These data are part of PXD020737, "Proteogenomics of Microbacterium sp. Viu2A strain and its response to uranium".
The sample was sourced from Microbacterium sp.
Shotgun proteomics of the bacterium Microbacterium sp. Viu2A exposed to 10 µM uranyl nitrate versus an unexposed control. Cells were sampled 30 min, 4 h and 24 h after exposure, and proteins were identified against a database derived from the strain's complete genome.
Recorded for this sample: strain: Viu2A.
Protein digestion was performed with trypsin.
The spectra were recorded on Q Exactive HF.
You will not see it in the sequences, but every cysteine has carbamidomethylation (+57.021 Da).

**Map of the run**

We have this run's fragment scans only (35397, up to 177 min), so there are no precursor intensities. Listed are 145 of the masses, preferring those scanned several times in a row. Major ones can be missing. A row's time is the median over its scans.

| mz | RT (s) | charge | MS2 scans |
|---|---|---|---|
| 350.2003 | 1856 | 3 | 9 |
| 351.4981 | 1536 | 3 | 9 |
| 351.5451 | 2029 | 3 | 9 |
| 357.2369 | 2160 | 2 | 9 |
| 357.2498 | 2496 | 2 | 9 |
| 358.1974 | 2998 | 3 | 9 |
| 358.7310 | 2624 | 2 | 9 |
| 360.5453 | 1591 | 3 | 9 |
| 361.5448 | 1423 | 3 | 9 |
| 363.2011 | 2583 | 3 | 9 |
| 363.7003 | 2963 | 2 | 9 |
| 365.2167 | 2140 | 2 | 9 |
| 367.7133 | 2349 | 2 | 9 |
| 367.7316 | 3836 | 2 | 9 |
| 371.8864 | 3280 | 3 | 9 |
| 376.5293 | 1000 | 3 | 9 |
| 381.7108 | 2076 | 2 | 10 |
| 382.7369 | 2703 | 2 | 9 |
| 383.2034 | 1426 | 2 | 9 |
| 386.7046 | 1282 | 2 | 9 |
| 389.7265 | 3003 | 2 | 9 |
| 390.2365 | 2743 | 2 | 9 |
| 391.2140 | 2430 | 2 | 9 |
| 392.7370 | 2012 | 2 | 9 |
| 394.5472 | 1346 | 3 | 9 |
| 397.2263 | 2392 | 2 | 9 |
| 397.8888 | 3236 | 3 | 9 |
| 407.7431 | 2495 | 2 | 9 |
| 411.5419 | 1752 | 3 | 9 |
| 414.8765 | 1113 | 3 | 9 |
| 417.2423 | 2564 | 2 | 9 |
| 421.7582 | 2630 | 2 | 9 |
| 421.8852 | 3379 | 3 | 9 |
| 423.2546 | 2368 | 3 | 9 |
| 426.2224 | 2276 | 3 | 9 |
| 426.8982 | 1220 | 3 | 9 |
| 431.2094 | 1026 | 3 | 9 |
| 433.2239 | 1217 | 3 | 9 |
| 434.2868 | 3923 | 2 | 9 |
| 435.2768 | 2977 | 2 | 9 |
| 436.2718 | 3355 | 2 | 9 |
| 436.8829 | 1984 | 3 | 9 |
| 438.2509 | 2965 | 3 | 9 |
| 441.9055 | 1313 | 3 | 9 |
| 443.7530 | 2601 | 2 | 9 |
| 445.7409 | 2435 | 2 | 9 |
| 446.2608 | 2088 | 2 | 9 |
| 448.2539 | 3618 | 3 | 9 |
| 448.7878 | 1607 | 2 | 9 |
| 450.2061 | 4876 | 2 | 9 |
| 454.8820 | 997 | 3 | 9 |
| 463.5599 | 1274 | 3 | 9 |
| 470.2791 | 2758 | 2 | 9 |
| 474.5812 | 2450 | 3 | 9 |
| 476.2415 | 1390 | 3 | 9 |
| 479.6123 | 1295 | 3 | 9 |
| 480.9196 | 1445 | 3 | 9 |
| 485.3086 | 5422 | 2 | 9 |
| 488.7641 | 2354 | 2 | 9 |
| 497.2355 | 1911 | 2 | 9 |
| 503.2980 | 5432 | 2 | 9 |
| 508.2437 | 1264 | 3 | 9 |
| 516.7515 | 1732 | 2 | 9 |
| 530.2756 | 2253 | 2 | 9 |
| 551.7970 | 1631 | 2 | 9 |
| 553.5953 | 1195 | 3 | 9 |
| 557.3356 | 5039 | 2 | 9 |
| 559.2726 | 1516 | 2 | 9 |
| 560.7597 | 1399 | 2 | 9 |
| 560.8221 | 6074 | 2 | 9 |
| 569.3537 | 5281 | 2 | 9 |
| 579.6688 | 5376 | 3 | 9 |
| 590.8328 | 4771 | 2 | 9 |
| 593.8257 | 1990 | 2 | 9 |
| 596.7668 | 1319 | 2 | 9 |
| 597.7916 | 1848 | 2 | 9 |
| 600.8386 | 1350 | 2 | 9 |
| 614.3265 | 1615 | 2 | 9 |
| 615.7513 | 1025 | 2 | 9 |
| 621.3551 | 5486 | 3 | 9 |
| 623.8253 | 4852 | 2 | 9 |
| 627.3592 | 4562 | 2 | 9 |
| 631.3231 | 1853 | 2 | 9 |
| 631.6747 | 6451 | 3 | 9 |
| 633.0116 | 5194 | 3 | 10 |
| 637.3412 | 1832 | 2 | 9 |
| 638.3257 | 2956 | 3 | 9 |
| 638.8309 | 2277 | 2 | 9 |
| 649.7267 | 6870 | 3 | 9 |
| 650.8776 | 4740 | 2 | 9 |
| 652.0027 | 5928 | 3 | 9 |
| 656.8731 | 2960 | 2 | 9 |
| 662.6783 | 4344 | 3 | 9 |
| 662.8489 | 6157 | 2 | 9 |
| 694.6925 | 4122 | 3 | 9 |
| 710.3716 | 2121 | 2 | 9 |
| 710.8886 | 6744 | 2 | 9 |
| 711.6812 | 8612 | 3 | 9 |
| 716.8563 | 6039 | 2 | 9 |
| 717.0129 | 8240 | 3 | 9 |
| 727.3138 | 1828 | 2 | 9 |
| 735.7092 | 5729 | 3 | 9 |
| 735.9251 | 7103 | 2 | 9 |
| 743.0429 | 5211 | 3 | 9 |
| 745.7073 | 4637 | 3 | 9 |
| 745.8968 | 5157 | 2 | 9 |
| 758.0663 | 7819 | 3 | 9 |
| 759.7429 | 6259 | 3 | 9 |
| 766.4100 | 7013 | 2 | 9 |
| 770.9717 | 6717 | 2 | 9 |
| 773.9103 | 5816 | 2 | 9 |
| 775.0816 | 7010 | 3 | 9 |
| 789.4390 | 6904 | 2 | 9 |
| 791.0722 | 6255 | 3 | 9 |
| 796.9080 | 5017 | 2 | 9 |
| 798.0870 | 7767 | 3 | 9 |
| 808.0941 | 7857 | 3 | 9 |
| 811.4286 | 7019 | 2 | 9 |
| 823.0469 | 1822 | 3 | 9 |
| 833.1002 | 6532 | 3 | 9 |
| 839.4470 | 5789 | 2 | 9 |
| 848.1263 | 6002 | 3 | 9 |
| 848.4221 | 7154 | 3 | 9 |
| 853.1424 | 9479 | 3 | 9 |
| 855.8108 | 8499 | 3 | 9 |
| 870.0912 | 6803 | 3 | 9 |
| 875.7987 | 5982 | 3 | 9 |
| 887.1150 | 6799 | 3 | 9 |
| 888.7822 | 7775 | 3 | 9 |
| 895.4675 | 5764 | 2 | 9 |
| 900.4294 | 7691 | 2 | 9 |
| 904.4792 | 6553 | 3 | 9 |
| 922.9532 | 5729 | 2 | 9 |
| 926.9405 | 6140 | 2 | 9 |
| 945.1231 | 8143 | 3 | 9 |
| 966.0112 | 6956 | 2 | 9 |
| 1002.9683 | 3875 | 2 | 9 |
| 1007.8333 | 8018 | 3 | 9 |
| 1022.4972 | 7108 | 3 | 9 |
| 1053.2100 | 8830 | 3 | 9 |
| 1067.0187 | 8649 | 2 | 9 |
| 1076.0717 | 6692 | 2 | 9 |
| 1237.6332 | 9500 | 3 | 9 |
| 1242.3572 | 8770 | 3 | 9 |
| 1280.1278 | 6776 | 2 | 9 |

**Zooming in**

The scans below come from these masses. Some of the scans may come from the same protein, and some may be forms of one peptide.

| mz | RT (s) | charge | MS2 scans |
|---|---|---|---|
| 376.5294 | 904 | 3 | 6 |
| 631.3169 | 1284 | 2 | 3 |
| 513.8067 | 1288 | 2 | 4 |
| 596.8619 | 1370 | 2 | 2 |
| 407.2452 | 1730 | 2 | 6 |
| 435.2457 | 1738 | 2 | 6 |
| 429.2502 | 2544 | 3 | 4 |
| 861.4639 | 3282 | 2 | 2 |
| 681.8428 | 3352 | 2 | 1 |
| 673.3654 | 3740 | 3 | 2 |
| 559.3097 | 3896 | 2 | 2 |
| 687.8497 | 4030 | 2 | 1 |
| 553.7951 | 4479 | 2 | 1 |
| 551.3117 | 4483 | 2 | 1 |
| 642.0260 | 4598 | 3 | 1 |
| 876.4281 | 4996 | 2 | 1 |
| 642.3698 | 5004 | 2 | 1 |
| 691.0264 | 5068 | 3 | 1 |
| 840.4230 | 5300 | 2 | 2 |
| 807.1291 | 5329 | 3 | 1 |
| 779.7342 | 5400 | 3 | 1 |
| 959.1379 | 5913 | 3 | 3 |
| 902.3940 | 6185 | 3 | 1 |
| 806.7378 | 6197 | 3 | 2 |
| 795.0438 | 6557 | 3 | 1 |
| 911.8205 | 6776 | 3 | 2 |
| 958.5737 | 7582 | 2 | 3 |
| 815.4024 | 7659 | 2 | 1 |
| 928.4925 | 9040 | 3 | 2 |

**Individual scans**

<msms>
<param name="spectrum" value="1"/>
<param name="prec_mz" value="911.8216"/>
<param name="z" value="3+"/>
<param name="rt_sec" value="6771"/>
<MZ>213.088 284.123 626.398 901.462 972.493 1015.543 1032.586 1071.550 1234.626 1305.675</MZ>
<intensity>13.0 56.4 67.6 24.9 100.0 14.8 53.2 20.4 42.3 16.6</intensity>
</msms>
Peaks accounted for: {"626.398": "y_6", "901.462": "y_8 +CD", "972.493": "y_9 +A", "1071.550": "y_10 +V", "1234.626": "y_11 +Y", "1305.675": "y_12 +A", "1032.586": "b_10", "213.088": "PD internal", "284.123": "APD internal"}
Proposed peptide: QVVEAIHALAPDAIAYVACDPVALAR
Certainty: 0.90
Next best: none in contention
Protein: Class I SAM-dependent RNA methyltransferase (F6W70_15270, A0AAD3X3B6, Microbacterium maritypicum)

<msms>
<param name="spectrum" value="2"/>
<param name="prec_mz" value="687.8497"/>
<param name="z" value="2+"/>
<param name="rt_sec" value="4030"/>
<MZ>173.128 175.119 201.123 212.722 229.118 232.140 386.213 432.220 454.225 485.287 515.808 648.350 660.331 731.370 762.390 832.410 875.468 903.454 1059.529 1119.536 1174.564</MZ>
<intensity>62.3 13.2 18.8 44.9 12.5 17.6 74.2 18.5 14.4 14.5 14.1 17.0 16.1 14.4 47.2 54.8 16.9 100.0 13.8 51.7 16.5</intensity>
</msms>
Peaks accounted for: {"175.119": "y_1 +R", "232.140": "y_2 +G", "432.220": "y_4 +AE", "660.331": "y_6 +ID", "731.370": "y_7 +A", "832.410": "y_8 +T", "903.454": "y_9 +A", "1059.529": "y_11 +GV", "1174.564": "y_12 +D", "201.123": "b_2 +SL", "454.225": "b_5-H2O", "173.128": "a_2", "229.118": "LD internal"}
Proposed peptide: SLDGVATAIDAEGR
Certainty: 0.99
Next best: none in contention
Protein: Biotin--[acetyl-CoA-carboxylase] ligase (NMQ05_11550, A0ACD4B2F8, Microbacterium maritypicum)

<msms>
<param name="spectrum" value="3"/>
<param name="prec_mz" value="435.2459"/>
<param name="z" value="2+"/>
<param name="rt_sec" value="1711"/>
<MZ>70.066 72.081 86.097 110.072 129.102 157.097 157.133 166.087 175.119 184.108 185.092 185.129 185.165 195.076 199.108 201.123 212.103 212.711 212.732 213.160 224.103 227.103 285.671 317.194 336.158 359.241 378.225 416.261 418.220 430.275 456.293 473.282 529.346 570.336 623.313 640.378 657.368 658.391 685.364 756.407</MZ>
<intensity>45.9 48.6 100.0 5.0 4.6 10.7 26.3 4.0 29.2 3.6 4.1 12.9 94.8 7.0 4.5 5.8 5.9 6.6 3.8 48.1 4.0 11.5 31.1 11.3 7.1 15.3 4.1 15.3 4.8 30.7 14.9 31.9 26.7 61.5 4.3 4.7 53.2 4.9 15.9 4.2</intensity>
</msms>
Peaks accounted for: {"175.119": "y_1 +R", "359.241": "y_3 +AL", "456.293": "y_4 +P", "570.336": "y_5 +N", "285.671": "y_5^2", "685.364": "y_6 +D", "756.407": "y_7 +A", "185.129": "b_2 +LA", "157.133": "a_2", "184.108": "NP-CO internal", "212.103": "NP internal", "70.066": "imm P", "86.097": "imm L/I"}
Proposed peptide: LADNPALR
Certainty: 0.95
Next best: none in contention
Protein: Deoxyribodipyrimidine photo-lyase (F6W70_08700, A0AAD4A0C8, Microbacterium maritypicum)
Probable second peptide in the scan: VLSPGVAAR, charge 2, m/z 435.26; its peaks: b_2 213.160, y_3 317.194, y_4 416.261, y_5 473.282, y_7 657.368

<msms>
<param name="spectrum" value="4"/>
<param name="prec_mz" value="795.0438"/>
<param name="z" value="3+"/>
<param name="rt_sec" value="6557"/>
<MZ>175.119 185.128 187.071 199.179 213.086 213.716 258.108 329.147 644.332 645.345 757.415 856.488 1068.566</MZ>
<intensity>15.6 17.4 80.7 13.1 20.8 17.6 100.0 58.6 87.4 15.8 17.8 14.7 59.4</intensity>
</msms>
Peaks accounted for: {"175.119": "y_1 +R", "644.332": "y_4 +PWW", "757.415": "y_5 +L", "856.488": "y_6 +V", "1068.566": "y_8 +PD", "187.071": "b_2 +DA", "258.108": "b_3 +A", "329.147": "b_4 +A", "185.128": "AI internal", "213.086": "DP internal"}
Proposed peptide: DAAAIDDADKVDDPDVLPWWR
Certainty: 0.90
Next best: none in contention
Protein: DNA translocase FtsK (PWF71_09565, A0AAJ5SEI1, Microbacterium maritypicum)

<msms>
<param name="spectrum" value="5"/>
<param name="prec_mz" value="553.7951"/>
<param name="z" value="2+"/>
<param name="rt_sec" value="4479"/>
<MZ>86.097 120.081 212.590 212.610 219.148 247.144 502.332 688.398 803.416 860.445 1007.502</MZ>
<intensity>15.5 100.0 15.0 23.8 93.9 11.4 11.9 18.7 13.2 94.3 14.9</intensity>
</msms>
Peaks accounted for: {"502.332": "y_4", "688.398": "y_6 +AD", "803.416": "y_7 +D", "860.445": "y_8 +G", "1007.502": "y_9 +F", "247.144": "b_2 +VF", "219.148": "a_2", "86.097": "imm L/I", "120.081": "imm F"}
Proposed peptide: VFGDADLLTR
Certainty: 0.99
Next best: none in contention
Protein: Dephospho-CoA kinase (coaE, A0A4Y4B8D9, Microbacterium maritypicum)

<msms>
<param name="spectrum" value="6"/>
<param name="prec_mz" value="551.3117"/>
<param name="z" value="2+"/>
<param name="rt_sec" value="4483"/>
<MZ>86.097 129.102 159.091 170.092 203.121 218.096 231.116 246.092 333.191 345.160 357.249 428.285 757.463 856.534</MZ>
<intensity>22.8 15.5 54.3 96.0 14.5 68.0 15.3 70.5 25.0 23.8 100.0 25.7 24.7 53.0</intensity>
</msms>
Peaks accounted for: {"357.249": "y_3 +PLK", "428.285": "y_4 +A", "757.463": "y_7 +MVV", "856.534": "y_8 +V", "246.092": "b_2 +NM", "345.160": "b_3 +V", "129.102": "y_1-H2O", "218.096": "a_2", "203.121": "MV-CO internal", "231.116": "MV internal", "86.097": "imm L/I"}
Proposed peptide: NMVMVVAPLK
Certainty: 0.90
Next best: none in contention
Protein: Translation initiation factor IF-3 (infC, A0AAD3X251, Microbacterium maritypicum)

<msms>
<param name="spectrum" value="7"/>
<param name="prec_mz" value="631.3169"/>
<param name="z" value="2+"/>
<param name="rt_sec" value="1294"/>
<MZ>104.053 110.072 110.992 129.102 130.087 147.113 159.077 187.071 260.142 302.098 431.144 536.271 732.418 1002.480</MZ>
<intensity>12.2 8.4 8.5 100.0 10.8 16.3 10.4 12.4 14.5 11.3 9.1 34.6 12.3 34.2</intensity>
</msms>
Peaks accounted for: {"147.113": "y_1 +K", "536.271": "y_4 +PEY", "1002.480": "y_8", "260.142": "b_2 +MK", "129.102": "y_1-H2O", "130.087": "y_1-NH3", "104.053": "imm M", "110.072": "imm H"}
Proposed peptide: MKTDIHPEYK
Certainty: 0.90
Next best: none in contention
Protein: Large ribosomal subunit protein bL31B (rpmE2, A0A4Y4B7S2, Microbacterium maritypicum)

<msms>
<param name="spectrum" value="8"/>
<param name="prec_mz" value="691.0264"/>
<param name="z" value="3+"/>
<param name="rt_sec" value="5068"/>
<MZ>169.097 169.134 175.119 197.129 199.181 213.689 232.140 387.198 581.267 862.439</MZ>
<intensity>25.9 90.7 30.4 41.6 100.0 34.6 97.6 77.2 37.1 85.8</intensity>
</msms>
Peaks accounted for: {"175.119": "y_1 +R", "232.140": "y_2 +G", "581.267": "y_5 +YAD", "862.439": "y_8 +PAL", "169.097": "AP internal", "169.134": "PV-CO internal", "197.129": "PV internal"}
Proposed peptide: GAPVFTAHVSIEPALYADGR
Certainty: 0.60
Next best: none in contention
Protein: Cation transporter (MLI01_11780, A0A4Y4B8R7, Microbacterium maritypicum), if the peptide is right

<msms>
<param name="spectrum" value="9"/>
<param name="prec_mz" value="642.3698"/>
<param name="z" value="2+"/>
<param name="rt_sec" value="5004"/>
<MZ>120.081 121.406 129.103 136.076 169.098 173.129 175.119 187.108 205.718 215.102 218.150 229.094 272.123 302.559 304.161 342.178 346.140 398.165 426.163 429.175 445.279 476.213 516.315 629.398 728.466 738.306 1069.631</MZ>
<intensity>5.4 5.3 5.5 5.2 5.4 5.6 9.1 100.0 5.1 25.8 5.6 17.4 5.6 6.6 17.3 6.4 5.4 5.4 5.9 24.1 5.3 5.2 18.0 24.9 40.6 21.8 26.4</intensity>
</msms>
Peaks accounted for: {"218.150": "y_2 +AK", "445.279": "y_4 +NL", "516.315": "y_5 +A", "629.398": "y_6 +I", "728.466": "y_7 +V", "1069.631": "y_11", "215.102": "b_2 +DV", "272.123": "b_3 +G", "129.103": "y_1-H2O", "426.163": "b_5-NH3", "187.108": "a_2", "229.094": "GGN internal", "342.178": "GGNI internal"}
Proposed peptide: DVGGNIVIANLAK
Certainty: 0.99
Next best: none in contention
Protein: DNA translocase FtsK (PWF71_09565, A0AAJ5SEI1, Microbacterium maritypicum)

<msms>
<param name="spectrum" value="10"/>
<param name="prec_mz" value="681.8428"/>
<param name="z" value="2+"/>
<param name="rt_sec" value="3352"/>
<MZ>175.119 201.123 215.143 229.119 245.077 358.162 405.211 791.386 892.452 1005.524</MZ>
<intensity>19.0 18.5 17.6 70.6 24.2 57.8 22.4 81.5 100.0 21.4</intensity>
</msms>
Peaks accounted for: {"175.119": "y_1 +R", "405.211": "y_3 +TE", "791.386": "y_7", "1005.524": "y_9 +IT", "229.119": "b_2 +ID", "358.162": "b_3 +E", "201.123": "a_2", "245.077": "DE internal"}
Proposed peptide: IDEITGTIDTER
Certainty: 0.99
Next best: none in contention
Protein: Sugar porter family MFS transporter (NMQ05_18200, A0ACD4B5Z5, Microbacterium maritypicum)

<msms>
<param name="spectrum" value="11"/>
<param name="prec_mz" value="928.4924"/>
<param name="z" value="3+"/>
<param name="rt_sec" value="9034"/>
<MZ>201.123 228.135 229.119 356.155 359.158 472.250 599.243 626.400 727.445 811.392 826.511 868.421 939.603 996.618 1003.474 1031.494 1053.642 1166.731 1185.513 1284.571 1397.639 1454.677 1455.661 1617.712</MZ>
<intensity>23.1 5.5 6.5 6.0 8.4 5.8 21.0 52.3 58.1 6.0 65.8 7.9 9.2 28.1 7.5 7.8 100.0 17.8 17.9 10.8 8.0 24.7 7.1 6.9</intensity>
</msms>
Peaks accounted for: {"626.400": "y_5", "727.445": "y_6 +T", "826.511": "y_7 +V", "939.603": "y_8 +L", "996.618": "y_9 +G", "1053.642": "y_10 +G", "1166.731": "y_11 +L", "229.119": "b_2 +DI", "1185.513": "b_11", "1284.571": "b_12 +V", "1397.639": "b_13 +L", "1454.677": "b_14 +G", "1617.712": "b_15 +Y", "201.123": "a_2", "228.135": "LGG internal", "359.158": "SGVD internal", "599.243": "PRDDD internal"}
Proposed peptide: DISGVDPRDDDVLGYLGGLVTPLLQR
Certainty: 0.90
Next best: none in contention
Protein: Enoyl-CoA hydratase/isomerase family protein (PWF71_05025, A0AAJ6ASG0, Microbacterium maritypicum)

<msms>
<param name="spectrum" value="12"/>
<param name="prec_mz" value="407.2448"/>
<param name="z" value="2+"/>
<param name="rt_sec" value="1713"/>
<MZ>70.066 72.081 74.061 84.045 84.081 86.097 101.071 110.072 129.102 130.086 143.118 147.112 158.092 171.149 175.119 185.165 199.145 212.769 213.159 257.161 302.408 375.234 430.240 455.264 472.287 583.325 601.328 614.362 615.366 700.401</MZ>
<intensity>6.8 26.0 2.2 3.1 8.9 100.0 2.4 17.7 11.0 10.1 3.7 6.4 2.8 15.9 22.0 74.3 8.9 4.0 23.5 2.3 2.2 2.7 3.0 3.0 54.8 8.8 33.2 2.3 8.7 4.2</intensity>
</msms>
Peaks accounted for: {"175.119": "y_1 +R", "375.234": "y_3 +TV", "472.287": "y_4 +P", "601.328": "y_5 +E", "700.401": "y_6 +V", "213.159": "b_2 +IV", "158.092": "y_1-NH3", "257.161": "y_2-NH3", "455.264": "y_4-NH3", "583.325": "y_5-H2O", "185.165": "a_2", "70.066": "imm P", "72.081": "imm V", "74.061": "imm T", "84.045": "imm E-H2O", "86.097": "imm L/I"}
Proposed peptide: IVEPTVR
Certainty: 0.98
Next best: none in contention
Protein: Aspartate aminotransferase family protein (F6W70_04275, A0AAD3X5C3, Microbacterium maritypicum)

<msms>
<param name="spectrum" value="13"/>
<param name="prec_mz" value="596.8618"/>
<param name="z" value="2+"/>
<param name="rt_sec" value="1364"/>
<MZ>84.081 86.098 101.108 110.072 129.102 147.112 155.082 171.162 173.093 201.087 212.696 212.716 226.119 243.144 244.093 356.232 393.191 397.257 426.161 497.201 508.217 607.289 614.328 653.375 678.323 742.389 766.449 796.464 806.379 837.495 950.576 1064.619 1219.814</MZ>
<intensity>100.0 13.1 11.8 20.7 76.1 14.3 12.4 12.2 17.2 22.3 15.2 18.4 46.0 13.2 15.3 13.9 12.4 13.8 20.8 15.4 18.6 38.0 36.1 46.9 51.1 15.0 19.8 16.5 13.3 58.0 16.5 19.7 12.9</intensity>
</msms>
Peaks accounted for: {"147.112": "y_1 +K", "397.257": "y_3 +HI", "653.375": "y_6 +GQA", "766.449": "y_7 +L", "837.495": "y_8 +A", "950.576": "y_9 +I", "1064.619": "y_10 +N", "243.144": "b_2 +KN", "356.232": "b_3 +I", "796.464": "b_8", "129.102": "y_1-H2O", "226.119": "b_2-NH3", "101.108": "a_1", "84.081": "imm K-NH3", "86.098": "imm L/I", "110.072": "imm H"}
Proposed peptide: KNIALGQAHIK
Certainty: 0.99
Next best: none in contention
Protein: 30S ribosomal protein S11 (rpsK, A0ACD4B3U1, Microbacterium maritypicum)
Probable second peptide in the scan: EAADGAAVDAM(+15.99)R, charge 2, m/z 596.77; its peaks: b_2 201.087, y_3 393.191, y_4 508.217, y_5 607.289, y_6 678.323, y_8 806.379

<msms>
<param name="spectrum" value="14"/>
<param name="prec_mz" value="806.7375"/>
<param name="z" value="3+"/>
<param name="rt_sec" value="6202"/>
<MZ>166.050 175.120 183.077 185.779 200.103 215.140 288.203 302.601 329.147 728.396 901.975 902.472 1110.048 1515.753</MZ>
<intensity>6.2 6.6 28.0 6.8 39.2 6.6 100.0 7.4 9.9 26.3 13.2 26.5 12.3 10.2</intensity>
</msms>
Peaks accounted for: {"175.120": "y_1 +R", "288.203": "y_2 +I", "728.396": "y_6", "901.975": "y_15^2", "1110.048": "y_19^2", "200.103": "b_2 +AQ", "329.147": "b_3 +E", "183.077": "b_2-NH3", "902.472": "y_15^2 13C"}
Proposed peptide: AQESAEPFAERFDLVPEVDIR
Certainty: 0.90
Next best: none in contention
Protein: Histidine phosphatase family protein (MLI01_20630, A0A4Y4B5Z6, Microbacterium maritypicum)

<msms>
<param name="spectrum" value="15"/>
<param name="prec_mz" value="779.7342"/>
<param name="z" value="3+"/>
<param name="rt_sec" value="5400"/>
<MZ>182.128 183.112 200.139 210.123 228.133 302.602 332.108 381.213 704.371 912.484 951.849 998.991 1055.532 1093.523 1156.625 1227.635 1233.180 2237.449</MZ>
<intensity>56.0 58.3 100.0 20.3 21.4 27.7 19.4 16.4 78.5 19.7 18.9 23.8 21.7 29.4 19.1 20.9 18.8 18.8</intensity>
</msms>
Peaks accounted for: {"704.371": "y_6", "1093.523": "y_9 +PYE", "998.991": "y_17^2", "1055.532": "y_18^2 +L", "228.133": "b_2 +QV", "210.123": "b_2-H2O", "381.213": "b_4-NH3", "1227.635": "b_11-NH3", "200.139": "a_2"}
Proposed peptide: QVLGATFLREEPYEPPTRFS
Certainty: 0.60
Next best: none in contention
Protein: DNA polymerase III subunit gamma/tau (dnaX, A0A4Y4B545, Microbacterium maritypicum), if the peptide is right

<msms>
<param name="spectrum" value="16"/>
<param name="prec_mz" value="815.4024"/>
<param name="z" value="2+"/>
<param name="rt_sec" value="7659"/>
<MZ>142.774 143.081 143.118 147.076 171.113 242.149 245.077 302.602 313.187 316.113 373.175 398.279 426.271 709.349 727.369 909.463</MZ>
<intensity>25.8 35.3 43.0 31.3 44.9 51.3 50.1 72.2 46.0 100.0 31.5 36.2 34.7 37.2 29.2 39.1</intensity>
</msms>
Peaks accounted for: {"147.076": "y_2 +AG", "171.113": "b_2 +GL", "242.149": "b_3 +A", "313.187": "b_4 +A", "426.271": "b_5 +L", "727.369": "b_8 +DDA", "709.349": "b_8-H2O", "909.463": "b_10-H2O", "143.118": "a_2", "398.279": "a_5", "143.081": "AA internal", "245.077": "DE internal", "316.113": "ADE internal", "373.175": "SVAD internal"}
Proposed peptide: GLAALDDALSVADEAAAG
Certainty: 0.90
Next best: none in contention
Protein: Aspartate aminotransferase family protein (F6W70_04275, A0AAD3X5C3, Microbacterium maritypicum)

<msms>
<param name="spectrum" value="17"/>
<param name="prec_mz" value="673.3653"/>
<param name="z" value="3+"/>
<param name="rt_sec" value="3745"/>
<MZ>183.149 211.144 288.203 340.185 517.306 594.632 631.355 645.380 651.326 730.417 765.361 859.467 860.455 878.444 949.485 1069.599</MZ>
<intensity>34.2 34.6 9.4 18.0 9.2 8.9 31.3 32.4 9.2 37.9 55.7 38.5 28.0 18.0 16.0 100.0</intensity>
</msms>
Peaks accounted for: {"517.306": "y_5", "631.355": "y_6 +N", "730.417": "y_7 +V", "859.467": "y_8 +E", "1069.599": "y_10 +PL", "651.326": "b_7", "765.361": "b_8 +N", "878.444": "b_9 +L", "949.485": "b_10 +A", "183.149": "PL-CO internal", "211.144": "PL internal", "340.185": "PLE internal"}
Proposed peptide: ATQHAAANLAPLEVNAVTAR
Certainty: 0.90
Next best: none in contention
Protein: Class I SAM-dependent RNA methyltransferase (F6W70_15270, A0AAD3X3B6, Microbacterium maritypicum)

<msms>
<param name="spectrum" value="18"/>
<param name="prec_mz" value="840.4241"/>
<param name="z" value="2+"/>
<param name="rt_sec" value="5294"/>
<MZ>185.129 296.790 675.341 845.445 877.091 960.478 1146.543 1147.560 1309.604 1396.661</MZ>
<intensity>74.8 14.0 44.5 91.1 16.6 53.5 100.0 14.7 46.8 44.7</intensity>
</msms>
Peaks accounted for: {"675.341": "y_6", "845.445": "y_8 +GL", "960.478": "y_9 +D", "1146.543": "y_10 +W", "1309.604": "y_11 +Y", "1396.661": "y_12 +S", "185.129": "b_2 +IA"}
Proposed peptide: IAVSYWDGLGNETVR
Certainty: 0.99
Next best: none in contention
Protein: RNA polymerase-binding protein RbpA (NMQ05_07485, A0ACD4BAJ0, Microbacterium maritypicum)

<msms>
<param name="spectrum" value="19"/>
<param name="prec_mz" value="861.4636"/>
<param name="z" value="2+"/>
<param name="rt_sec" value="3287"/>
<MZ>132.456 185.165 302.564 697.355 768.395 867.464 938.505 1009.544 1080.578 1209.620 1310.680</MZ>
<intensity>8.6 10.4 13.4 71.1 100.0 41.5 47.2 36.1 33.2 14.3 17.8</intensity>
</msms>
Peaks accounted for: {"697.355": "y_7", "768.395": "y_8 +A", "867.464": "y_9 +V", "938.505": "y_10 +A", "1009.544": "y_11 +A", "1080.578": "y_12 +A", "1209.620": "y_13 +E", "1310.680": "y_14 +T", "185.165": "a_2"}
Proposed peptide: VLAGATEAAAVAPAPAGER
Certainty: 0.90
Next best: none in contention
Protein: DNA polymerase III subunit gamma/tau (dnaX, A0A4Y4B545, Microbacterium maritypicum)

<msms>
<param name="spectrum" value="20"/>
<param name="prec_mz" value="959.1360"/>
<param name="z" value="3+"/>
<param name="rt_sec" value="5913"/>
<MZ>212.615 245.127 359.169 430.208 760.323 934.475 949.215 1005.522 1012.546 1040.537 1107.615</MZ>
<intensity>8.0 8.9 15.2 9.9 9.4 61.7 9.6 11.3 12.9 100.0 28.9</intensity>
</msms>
Peaks accounted for: {"934.475": "y_10", "1005.522": "y_11 +A", "1040.537": "b_9", "1012.546": "a_9", "245.127": "PF internal", "359.169": "PFN internal", "430.208": "PFNA internal"}
Proposed peptide: DTQTREPLVPFNASGADAAPMGAFAAAAK
Certainty: 0.60
Next best: none in contention
Protein: Aspartate aminotransferase family protein (F6W70_04275, A0AAD3X5C3, Microbacterium maritypicum), if the peptide is right

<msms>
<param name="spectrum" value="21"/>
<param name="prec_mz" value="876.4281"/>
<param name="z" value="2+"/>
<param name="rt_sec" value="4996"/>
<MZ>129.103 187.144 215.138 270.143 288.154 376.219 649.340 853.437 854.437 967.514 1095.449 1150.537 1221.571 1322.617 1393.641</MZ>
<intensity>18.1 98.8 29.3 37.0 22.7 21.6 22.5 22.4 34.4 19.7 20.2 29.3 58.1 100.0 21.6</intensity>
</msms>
Peaks accounted for: {"376.219": "y_4", "649.340": "y_7 +TTA", "1150.537": "y_11", "1221.571": "y_12 +A", "1322.617": "y_13 +T", "1393.641": "y_14 +A", "288.154": "b_3 +TSV", "129.103": "y_1-H2O", "270.143": "b_3-H2O"}
Proposed peptide: TSVAATAEDWATTAAASK
Certainty: 0.90
Next best: none in contention
Protein: Aldehyde dehydrogenase family protein (PWF71_02955, A0AAJ5VCD5, Microbacterium maritypicum)

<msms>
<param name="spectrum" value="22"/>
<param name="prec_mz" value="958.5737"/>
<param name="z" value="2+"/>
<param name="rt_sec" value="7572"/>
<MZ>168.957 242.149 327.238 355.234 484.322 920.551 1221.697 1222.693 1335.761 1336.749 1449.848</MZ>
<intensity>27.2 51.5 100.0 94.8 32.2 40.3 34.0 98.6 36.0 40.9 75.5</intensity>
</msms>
Peaks accounted for: {"484.322": "y_4", "920.551": "y_8", "1221.697": "y_11 +GPF", "1335.761": "y_12 +N", "242.149": "b_3 +IAG", "355.234": "b_4 +I", "327.238": "a_4"}
Proposed peptide: IAGIILNGPFPLPEPIVR
Certainty: 0.90
Next best: none in contention
Protein: Phosphate acetyltransferase (F6W70_03485, A0AAD3X389, Microbacterium maritypicum)

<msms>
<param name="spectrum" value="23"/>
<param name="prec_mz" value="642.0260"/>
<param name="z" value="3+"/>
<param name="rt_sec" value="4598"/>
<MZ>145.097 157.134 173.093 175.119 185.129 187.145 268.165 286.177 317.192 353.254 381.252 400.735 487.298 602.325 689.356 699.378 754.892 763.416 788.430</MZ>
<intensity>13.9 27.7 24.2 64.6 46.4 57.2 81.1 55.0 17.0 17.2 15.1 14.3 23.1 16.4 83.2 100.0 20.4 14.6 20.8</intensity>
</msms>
Peaks accounted for: {"175.119": "y_1 +R", "699.378": "y_13^2", "763.416": "y_14^2 +Q", "185.129": "b_2 +LA", "286.177": "b_3 +T", "754.892": "y_14-NH3^2", "268.165": "b_3-H2O", "381.252": "b_4-H2O", "157.134": "a_2"}
Proposed peptide: LATIQPSIANDVRGELAR
Certainty: 0.90
Next best: none in contention
Protein: Aspartate aminotransferase family protein (F6W70_04275, A0AAD3X5C3, Microbacterium maritypicum)
Probable second peptide in the scan: ATLGIHAPMATAVSDVAAAR, charge 3, m/z 641.68; its peaks: b_2 173.093, y_3 317.192, y_5 487.298, y_6 602.325, y_7 689.356, y_8 788.430

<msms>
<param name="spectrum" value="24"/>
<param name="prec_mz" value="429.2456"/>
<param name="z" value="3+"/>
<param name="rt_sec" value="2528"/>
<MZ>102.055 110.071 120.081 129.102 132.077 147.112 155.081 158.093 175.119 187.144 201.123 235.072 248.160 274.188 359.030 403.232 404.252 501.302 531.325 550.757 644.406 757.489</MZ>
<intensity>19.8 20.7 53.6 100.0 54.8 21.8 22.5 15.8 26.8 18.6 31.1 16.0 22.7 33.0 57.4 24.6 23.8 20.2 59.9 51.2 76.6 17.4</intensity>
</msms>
Peaks accounted for: {"175.119": "y_1 +R", "274.188": "y_2 +V", "403.232": "y_3 +E", "531.325": "y_4 +K", "644.406": "y_5 +L", "757.489": "y_6 +I", "158.093": "y_1-NH3", "102.055": "imm E"}
Proposed peptide: NQANTILKEVR
Certainty: 0.99
Next best: none in contention
Protein: Translation initiation factor IF-3 (infC, A0AAD3X251, Microbacterium maritypicum)

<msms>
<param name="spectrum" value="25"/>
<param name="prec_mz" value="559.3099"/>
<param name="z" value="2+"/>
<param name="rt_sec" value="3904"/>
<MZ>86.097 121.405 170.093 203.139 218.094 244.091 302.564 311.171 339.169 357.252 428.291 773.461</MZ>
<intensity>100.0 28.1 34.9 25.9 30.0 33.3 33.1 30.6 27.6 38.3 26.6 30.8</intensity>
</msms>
Relative to scan 6, the neutral mass is about 16.00 Da heavier. Shared peaks include scan 6's y_3 and y_4. Shifted by that mass: scan 6's y_7 to 773.461.
Peaks accounted for: {"357.252": "y_3 +PLK", "428.291": "y_4 +A", "773.461": "y_7 +M(+15.99)VV", "218.094": "a_2", "86.097": "imm L/I"}
Proposed peptide: NMVM(+15.99)VVAPLK
Certainty: 0.90
Next best: none in contention
Protein: Translation initiation factor IF-3 (infC, A0AAD3X251, Microbacterium maritypicum)

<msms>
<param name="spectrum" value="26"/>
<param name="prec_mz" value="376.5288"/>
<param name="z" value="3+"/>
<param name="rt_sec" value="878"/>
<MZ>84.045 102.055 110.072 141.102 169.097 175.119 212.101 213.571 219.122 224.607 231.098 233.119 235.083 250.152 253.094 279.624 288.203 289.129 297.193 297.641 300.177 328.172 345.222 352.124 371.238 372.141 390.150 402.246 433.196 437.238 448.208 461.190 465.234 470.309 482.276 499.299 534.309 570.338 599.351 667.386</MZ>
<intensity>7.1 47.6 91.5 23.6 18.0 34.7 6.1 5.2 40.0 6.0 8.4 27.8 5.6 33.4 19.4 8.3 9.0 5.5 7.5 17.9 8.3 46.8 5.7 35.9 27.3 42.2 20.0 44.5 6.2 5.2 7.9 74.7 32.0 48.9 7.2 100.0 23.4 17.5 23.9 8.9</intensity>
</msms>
Peaks accounted for: {"175.119": "y_1 +R", "288.203": "y_2 +I", "345.222": "y_3 +G", "402.246": "y_4 +G", "499.299": "y_5 +P", "250.152": "y_5^2", "570.338": "y_6 +A", "667.386": "y_7 +P", "253.094": "b_2 +HD", "390.150": "b_3 +H", "461.190": "b_4 +A", "231.098": "b_4^2", "279.624": "b_5^2 +P", "482.276": "y_5-NH3", "235.083": "b_2-H2O", "372.141": "b_3-H2O", "433.196": "a_4", "141.102": "AP-CO internal", "169.097": "AP internal", "212.101": "PGG internal", "110.072": "imm H"}
Proposed peptide: HDHAPAPGGIR
Certainty: 0.99
Next best: none in contention
Protein: Cation transporter (MLI01_11780, A0A4Y4B8R7, Microbacterium maritypicum)

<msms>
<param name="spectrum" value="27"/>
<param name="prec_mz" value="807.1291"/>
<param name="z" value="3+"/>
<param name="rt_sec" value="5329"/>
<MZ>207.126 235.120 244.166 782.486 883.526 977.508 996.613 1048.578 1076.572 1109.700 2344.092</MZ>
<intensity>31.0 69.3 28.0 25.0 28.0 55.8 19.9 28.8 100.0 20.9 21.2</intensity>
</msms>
Peaks accounted for: {"244.166": "y_2 +PK", "782.486": "y_7", "883.526": "y_8 +T", "996.613": "y_9 +I", "1109.700": "y_10 +L", "977.508": "b_9", "1076.572": "b_10 +V", "1048.578": "a_10", "207.126": "PH-CO internal", "235.120": "PH internal"}
Proposed peptide: RVELTSYAGVPHLITPIITNPK
Certainty: 0.90
Next best: none in contention
Protein: DNA translocase FtsK (PWF71_09565, A0AAJ5SEI1, Microbacterium maritypicum)

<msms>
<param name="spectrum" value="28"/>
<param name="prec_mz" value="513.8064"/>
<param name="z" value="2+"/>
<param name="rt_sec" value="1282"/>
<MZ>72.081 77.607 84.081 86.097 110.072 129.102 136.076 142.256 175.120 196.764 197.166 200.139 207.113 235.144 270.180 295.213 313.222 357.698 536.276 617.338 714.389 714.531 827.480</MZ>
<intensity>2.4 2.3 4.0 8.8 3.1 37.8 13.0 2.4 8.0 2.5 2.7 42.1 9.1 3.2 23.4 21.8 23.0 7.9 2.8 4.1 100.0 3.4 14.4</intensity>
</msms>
Peaks accounted for: {"175.120": "y_1 +R", "617.338": "y_7", "714.389": "y_8 +P", "357.698": "y_8^2", "827.480": "y_9 +L", "200.139": "b_2 +AK", "313.222": "b_3 +L", "295.213": "b_3-H2O", "72.081": "imm V", "84.081": "imm K-NH3", "86.097": "imm L/I"}
Proposed peptide: AKLPGSAVAGR
Certainty: 0.90
Next best: none in contention
Protein: Phosphate acetyltransferase (F6W70_03485, A0AAD3X389, Microbacterium maritypicum)

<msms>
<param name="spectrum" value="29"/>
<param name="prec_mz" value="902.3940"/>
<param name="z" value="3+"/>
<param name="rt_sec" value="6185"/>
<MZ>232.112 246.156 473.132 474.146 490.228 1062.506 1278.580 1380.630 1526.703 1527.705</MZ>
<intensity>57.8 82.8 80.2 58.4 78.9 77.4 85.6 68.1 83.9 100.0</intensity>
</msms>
Peaks accounted for: {"246.156": "y_2 +AR", "490.228": "y_4 +DE", "1062.506": "y_9", "1278.580": "y_11 +SE", "1526.703": "y_13 +FT", "473.132": "b_4-NH3", "232.112": "a_2", "1527.705": "y_13 13C"}
Proposed peptide: QMDDAGDIWFFTSEDTEKVDEAR
Certainty: 0.60
Next best: none in contention
Protein: Pyridoxamine 5'-phosphate oxidase family protein (PWF71_09860, A0AAJ5V905, Microbacterium maritypicum), if the peptide is right

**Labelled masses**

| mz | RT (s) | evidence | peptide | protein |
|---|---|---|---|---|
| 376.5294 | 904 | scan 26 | HDHAPAPGGIR | Cation transporter (A0A4Y4B8R7) |
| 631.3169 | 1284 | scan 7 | MKTDIHPEYK | rpmE2 |
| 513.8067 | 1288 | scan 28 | AKLPGSAVAGR | Phosphate acetyltransferase (A0AAD3X389) |
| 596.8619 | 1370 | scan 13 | KNIALGQAHIK | rpsK |
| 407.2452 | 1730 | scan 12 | IVEPTVR | Aspartate aminotransferase family protein (A0AAD3X5C3) |
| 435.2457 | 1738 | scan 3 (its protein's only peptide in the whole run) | LADNPALR | Deoxyribodipyrimidine photo-lyase (A0AAD4A0C8) (rests on one peptide) |
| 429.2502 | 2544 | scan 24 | NQANTILKEVR | infC |
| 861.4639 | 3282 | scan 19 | VLAGATEAAAVAPAPAGER | dnaX |
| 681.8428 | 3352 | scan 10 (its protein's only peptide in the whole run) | IDEITGTIDTER | Sugar porter family MFS transporter (A0ACD4B5Z5) (rests on one peptide) |
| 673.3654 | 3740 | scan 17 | ATQHAAANLAPLEVNAVTAR | Class I SAM-dependent RNA methyltransferase (A0AAD3X3B6) |
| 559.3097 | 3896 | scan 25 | NMVM(+15.99)VVAPLK | infC |
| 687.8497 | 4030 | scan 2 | SLDGVATAIDAEGR | Biotin--[acetyl-CoA-carboxylase] ligase (A0ACD4B2F8) |
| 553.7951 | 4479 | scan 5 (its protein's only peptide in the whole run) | VFGDADLLTR | coaE (rests on one peptide) |
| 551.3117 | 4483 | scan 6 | NMVMVVAPLK | infC |
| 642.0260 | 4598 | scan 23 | LATIQPSIANDVRGELAR | Aspartate aminotransferase family protein (A0AAD3X5C3) |
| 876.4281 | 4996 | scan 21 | TSVAATAEDWATTAAASK | Aldehyde dehydrogenase family protein (A0AAJ5VCD5) |
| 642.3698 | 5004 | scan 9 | DVGGNIVIANLAK | DNA translocase FtsK (A0AAJ5SEI1) |
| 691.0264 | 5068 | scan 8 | GAPVFTAHVSIEPALYADGR (uncertain) | Cation transporter (A0A4Y4B8R7), if the peptide is right |
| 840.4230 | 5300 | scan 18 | IAVSYWDGLGNETVR | RNA polymerase-binding protein RbpA (A0ACD4BAJ0) |
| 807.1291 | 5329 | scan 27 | RVELTSYAGVPHLITPIITNPK | DNA translocase FtsK (A0AAJ5SEI1) |
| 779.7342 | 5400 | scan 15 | QVLGATFLREEPYEPPTRFS (uncertain) | dnaX, if the peptide is right |
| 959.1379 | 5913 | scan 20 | DTQTREPLVPFNASGADAAPMGAFAAAAK (uncertain) | Aspartate aminotransferase family protein (A0AAD3X5C3), if the peptide is right |
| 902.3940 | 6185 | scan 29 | QMDDAGDIWFFTSEDTEKVDEAR (uncertain) | Pyridoxamine 5'-phosphate oxidase family protein (A0AAJ5V905), if the peptide is right |
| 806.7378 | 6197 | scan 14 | AQESAEPFAERFDLVPEVDIR | Histidine phosphatase family protein (A0A4Y4B5Z6) |
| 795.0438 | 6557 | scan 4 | DAAAIDDADKVDDPDVLPWWR | DNA translocase FtsK (A0AAJ5SEI1) |
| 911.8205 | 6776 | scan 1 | QVVEAIHALAPDAIAYVACDPVALAR | Class I SAM-dependent RNA methyltransferase (A0AAD3X3B6) |
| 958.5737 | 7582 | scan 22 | IAGIILNGPFPLPEPIVR | Phosphate acetyltransferase (A0AAD3X389) |
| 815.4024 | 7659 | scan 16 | GLAALDDALSVADEAAAG | Aspartate aminotransferase family protein (A0AAD3X5C3) |
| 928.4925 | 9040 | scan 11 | DISGVDPRDDDVLGYLGGLVTPLLQR | Enoyl-CoA hydratase/isomerase family protein (A0AAJ6ASG0) |

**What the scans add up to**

- Scans 1 and 17: 2 peptides of Class I SAM-dependent RNA methyltransferase (F6W70_15270, A0AAD3X3B6, Microbacterium maritypicum). These scans cover residues 307-326 and 354-379 of its 414 residues.
- Scans 4, 9 and 27: 3 peptides of DNA translocase FtsK (PWF71_09565, A0AAJ5SEI1, Microbacterium maritypicum). These scans cover residues 249-269, 504-516 and 559-580 of its 911 residues.
- Scans 6, 24 and 25: 2 peptides of Translation initiation factor IF-3 (infC, A0AAD3X251, Microbacterium maritypicum). These scans cover residues 78-88 and 159-168 of its 207 residues.
- Scans 12, 16 and 23: 3 peptides of Aspartate aminotransferase family protein (F6W70_04275, A0AAD3X5C3, Microbacterium maritypicum). These scans cover residues 92-109, 356-362 and 445-462 of its 462 residues. Scan 20 may belong here too.
- Scans 22 and 28: 2 peptides of Phosphate acetyltransferase (F6W70_03485, A0AAD3X389, Microbacterium maritypicum). These scans cover residues 291-308 and 628-638 of its 710 residues.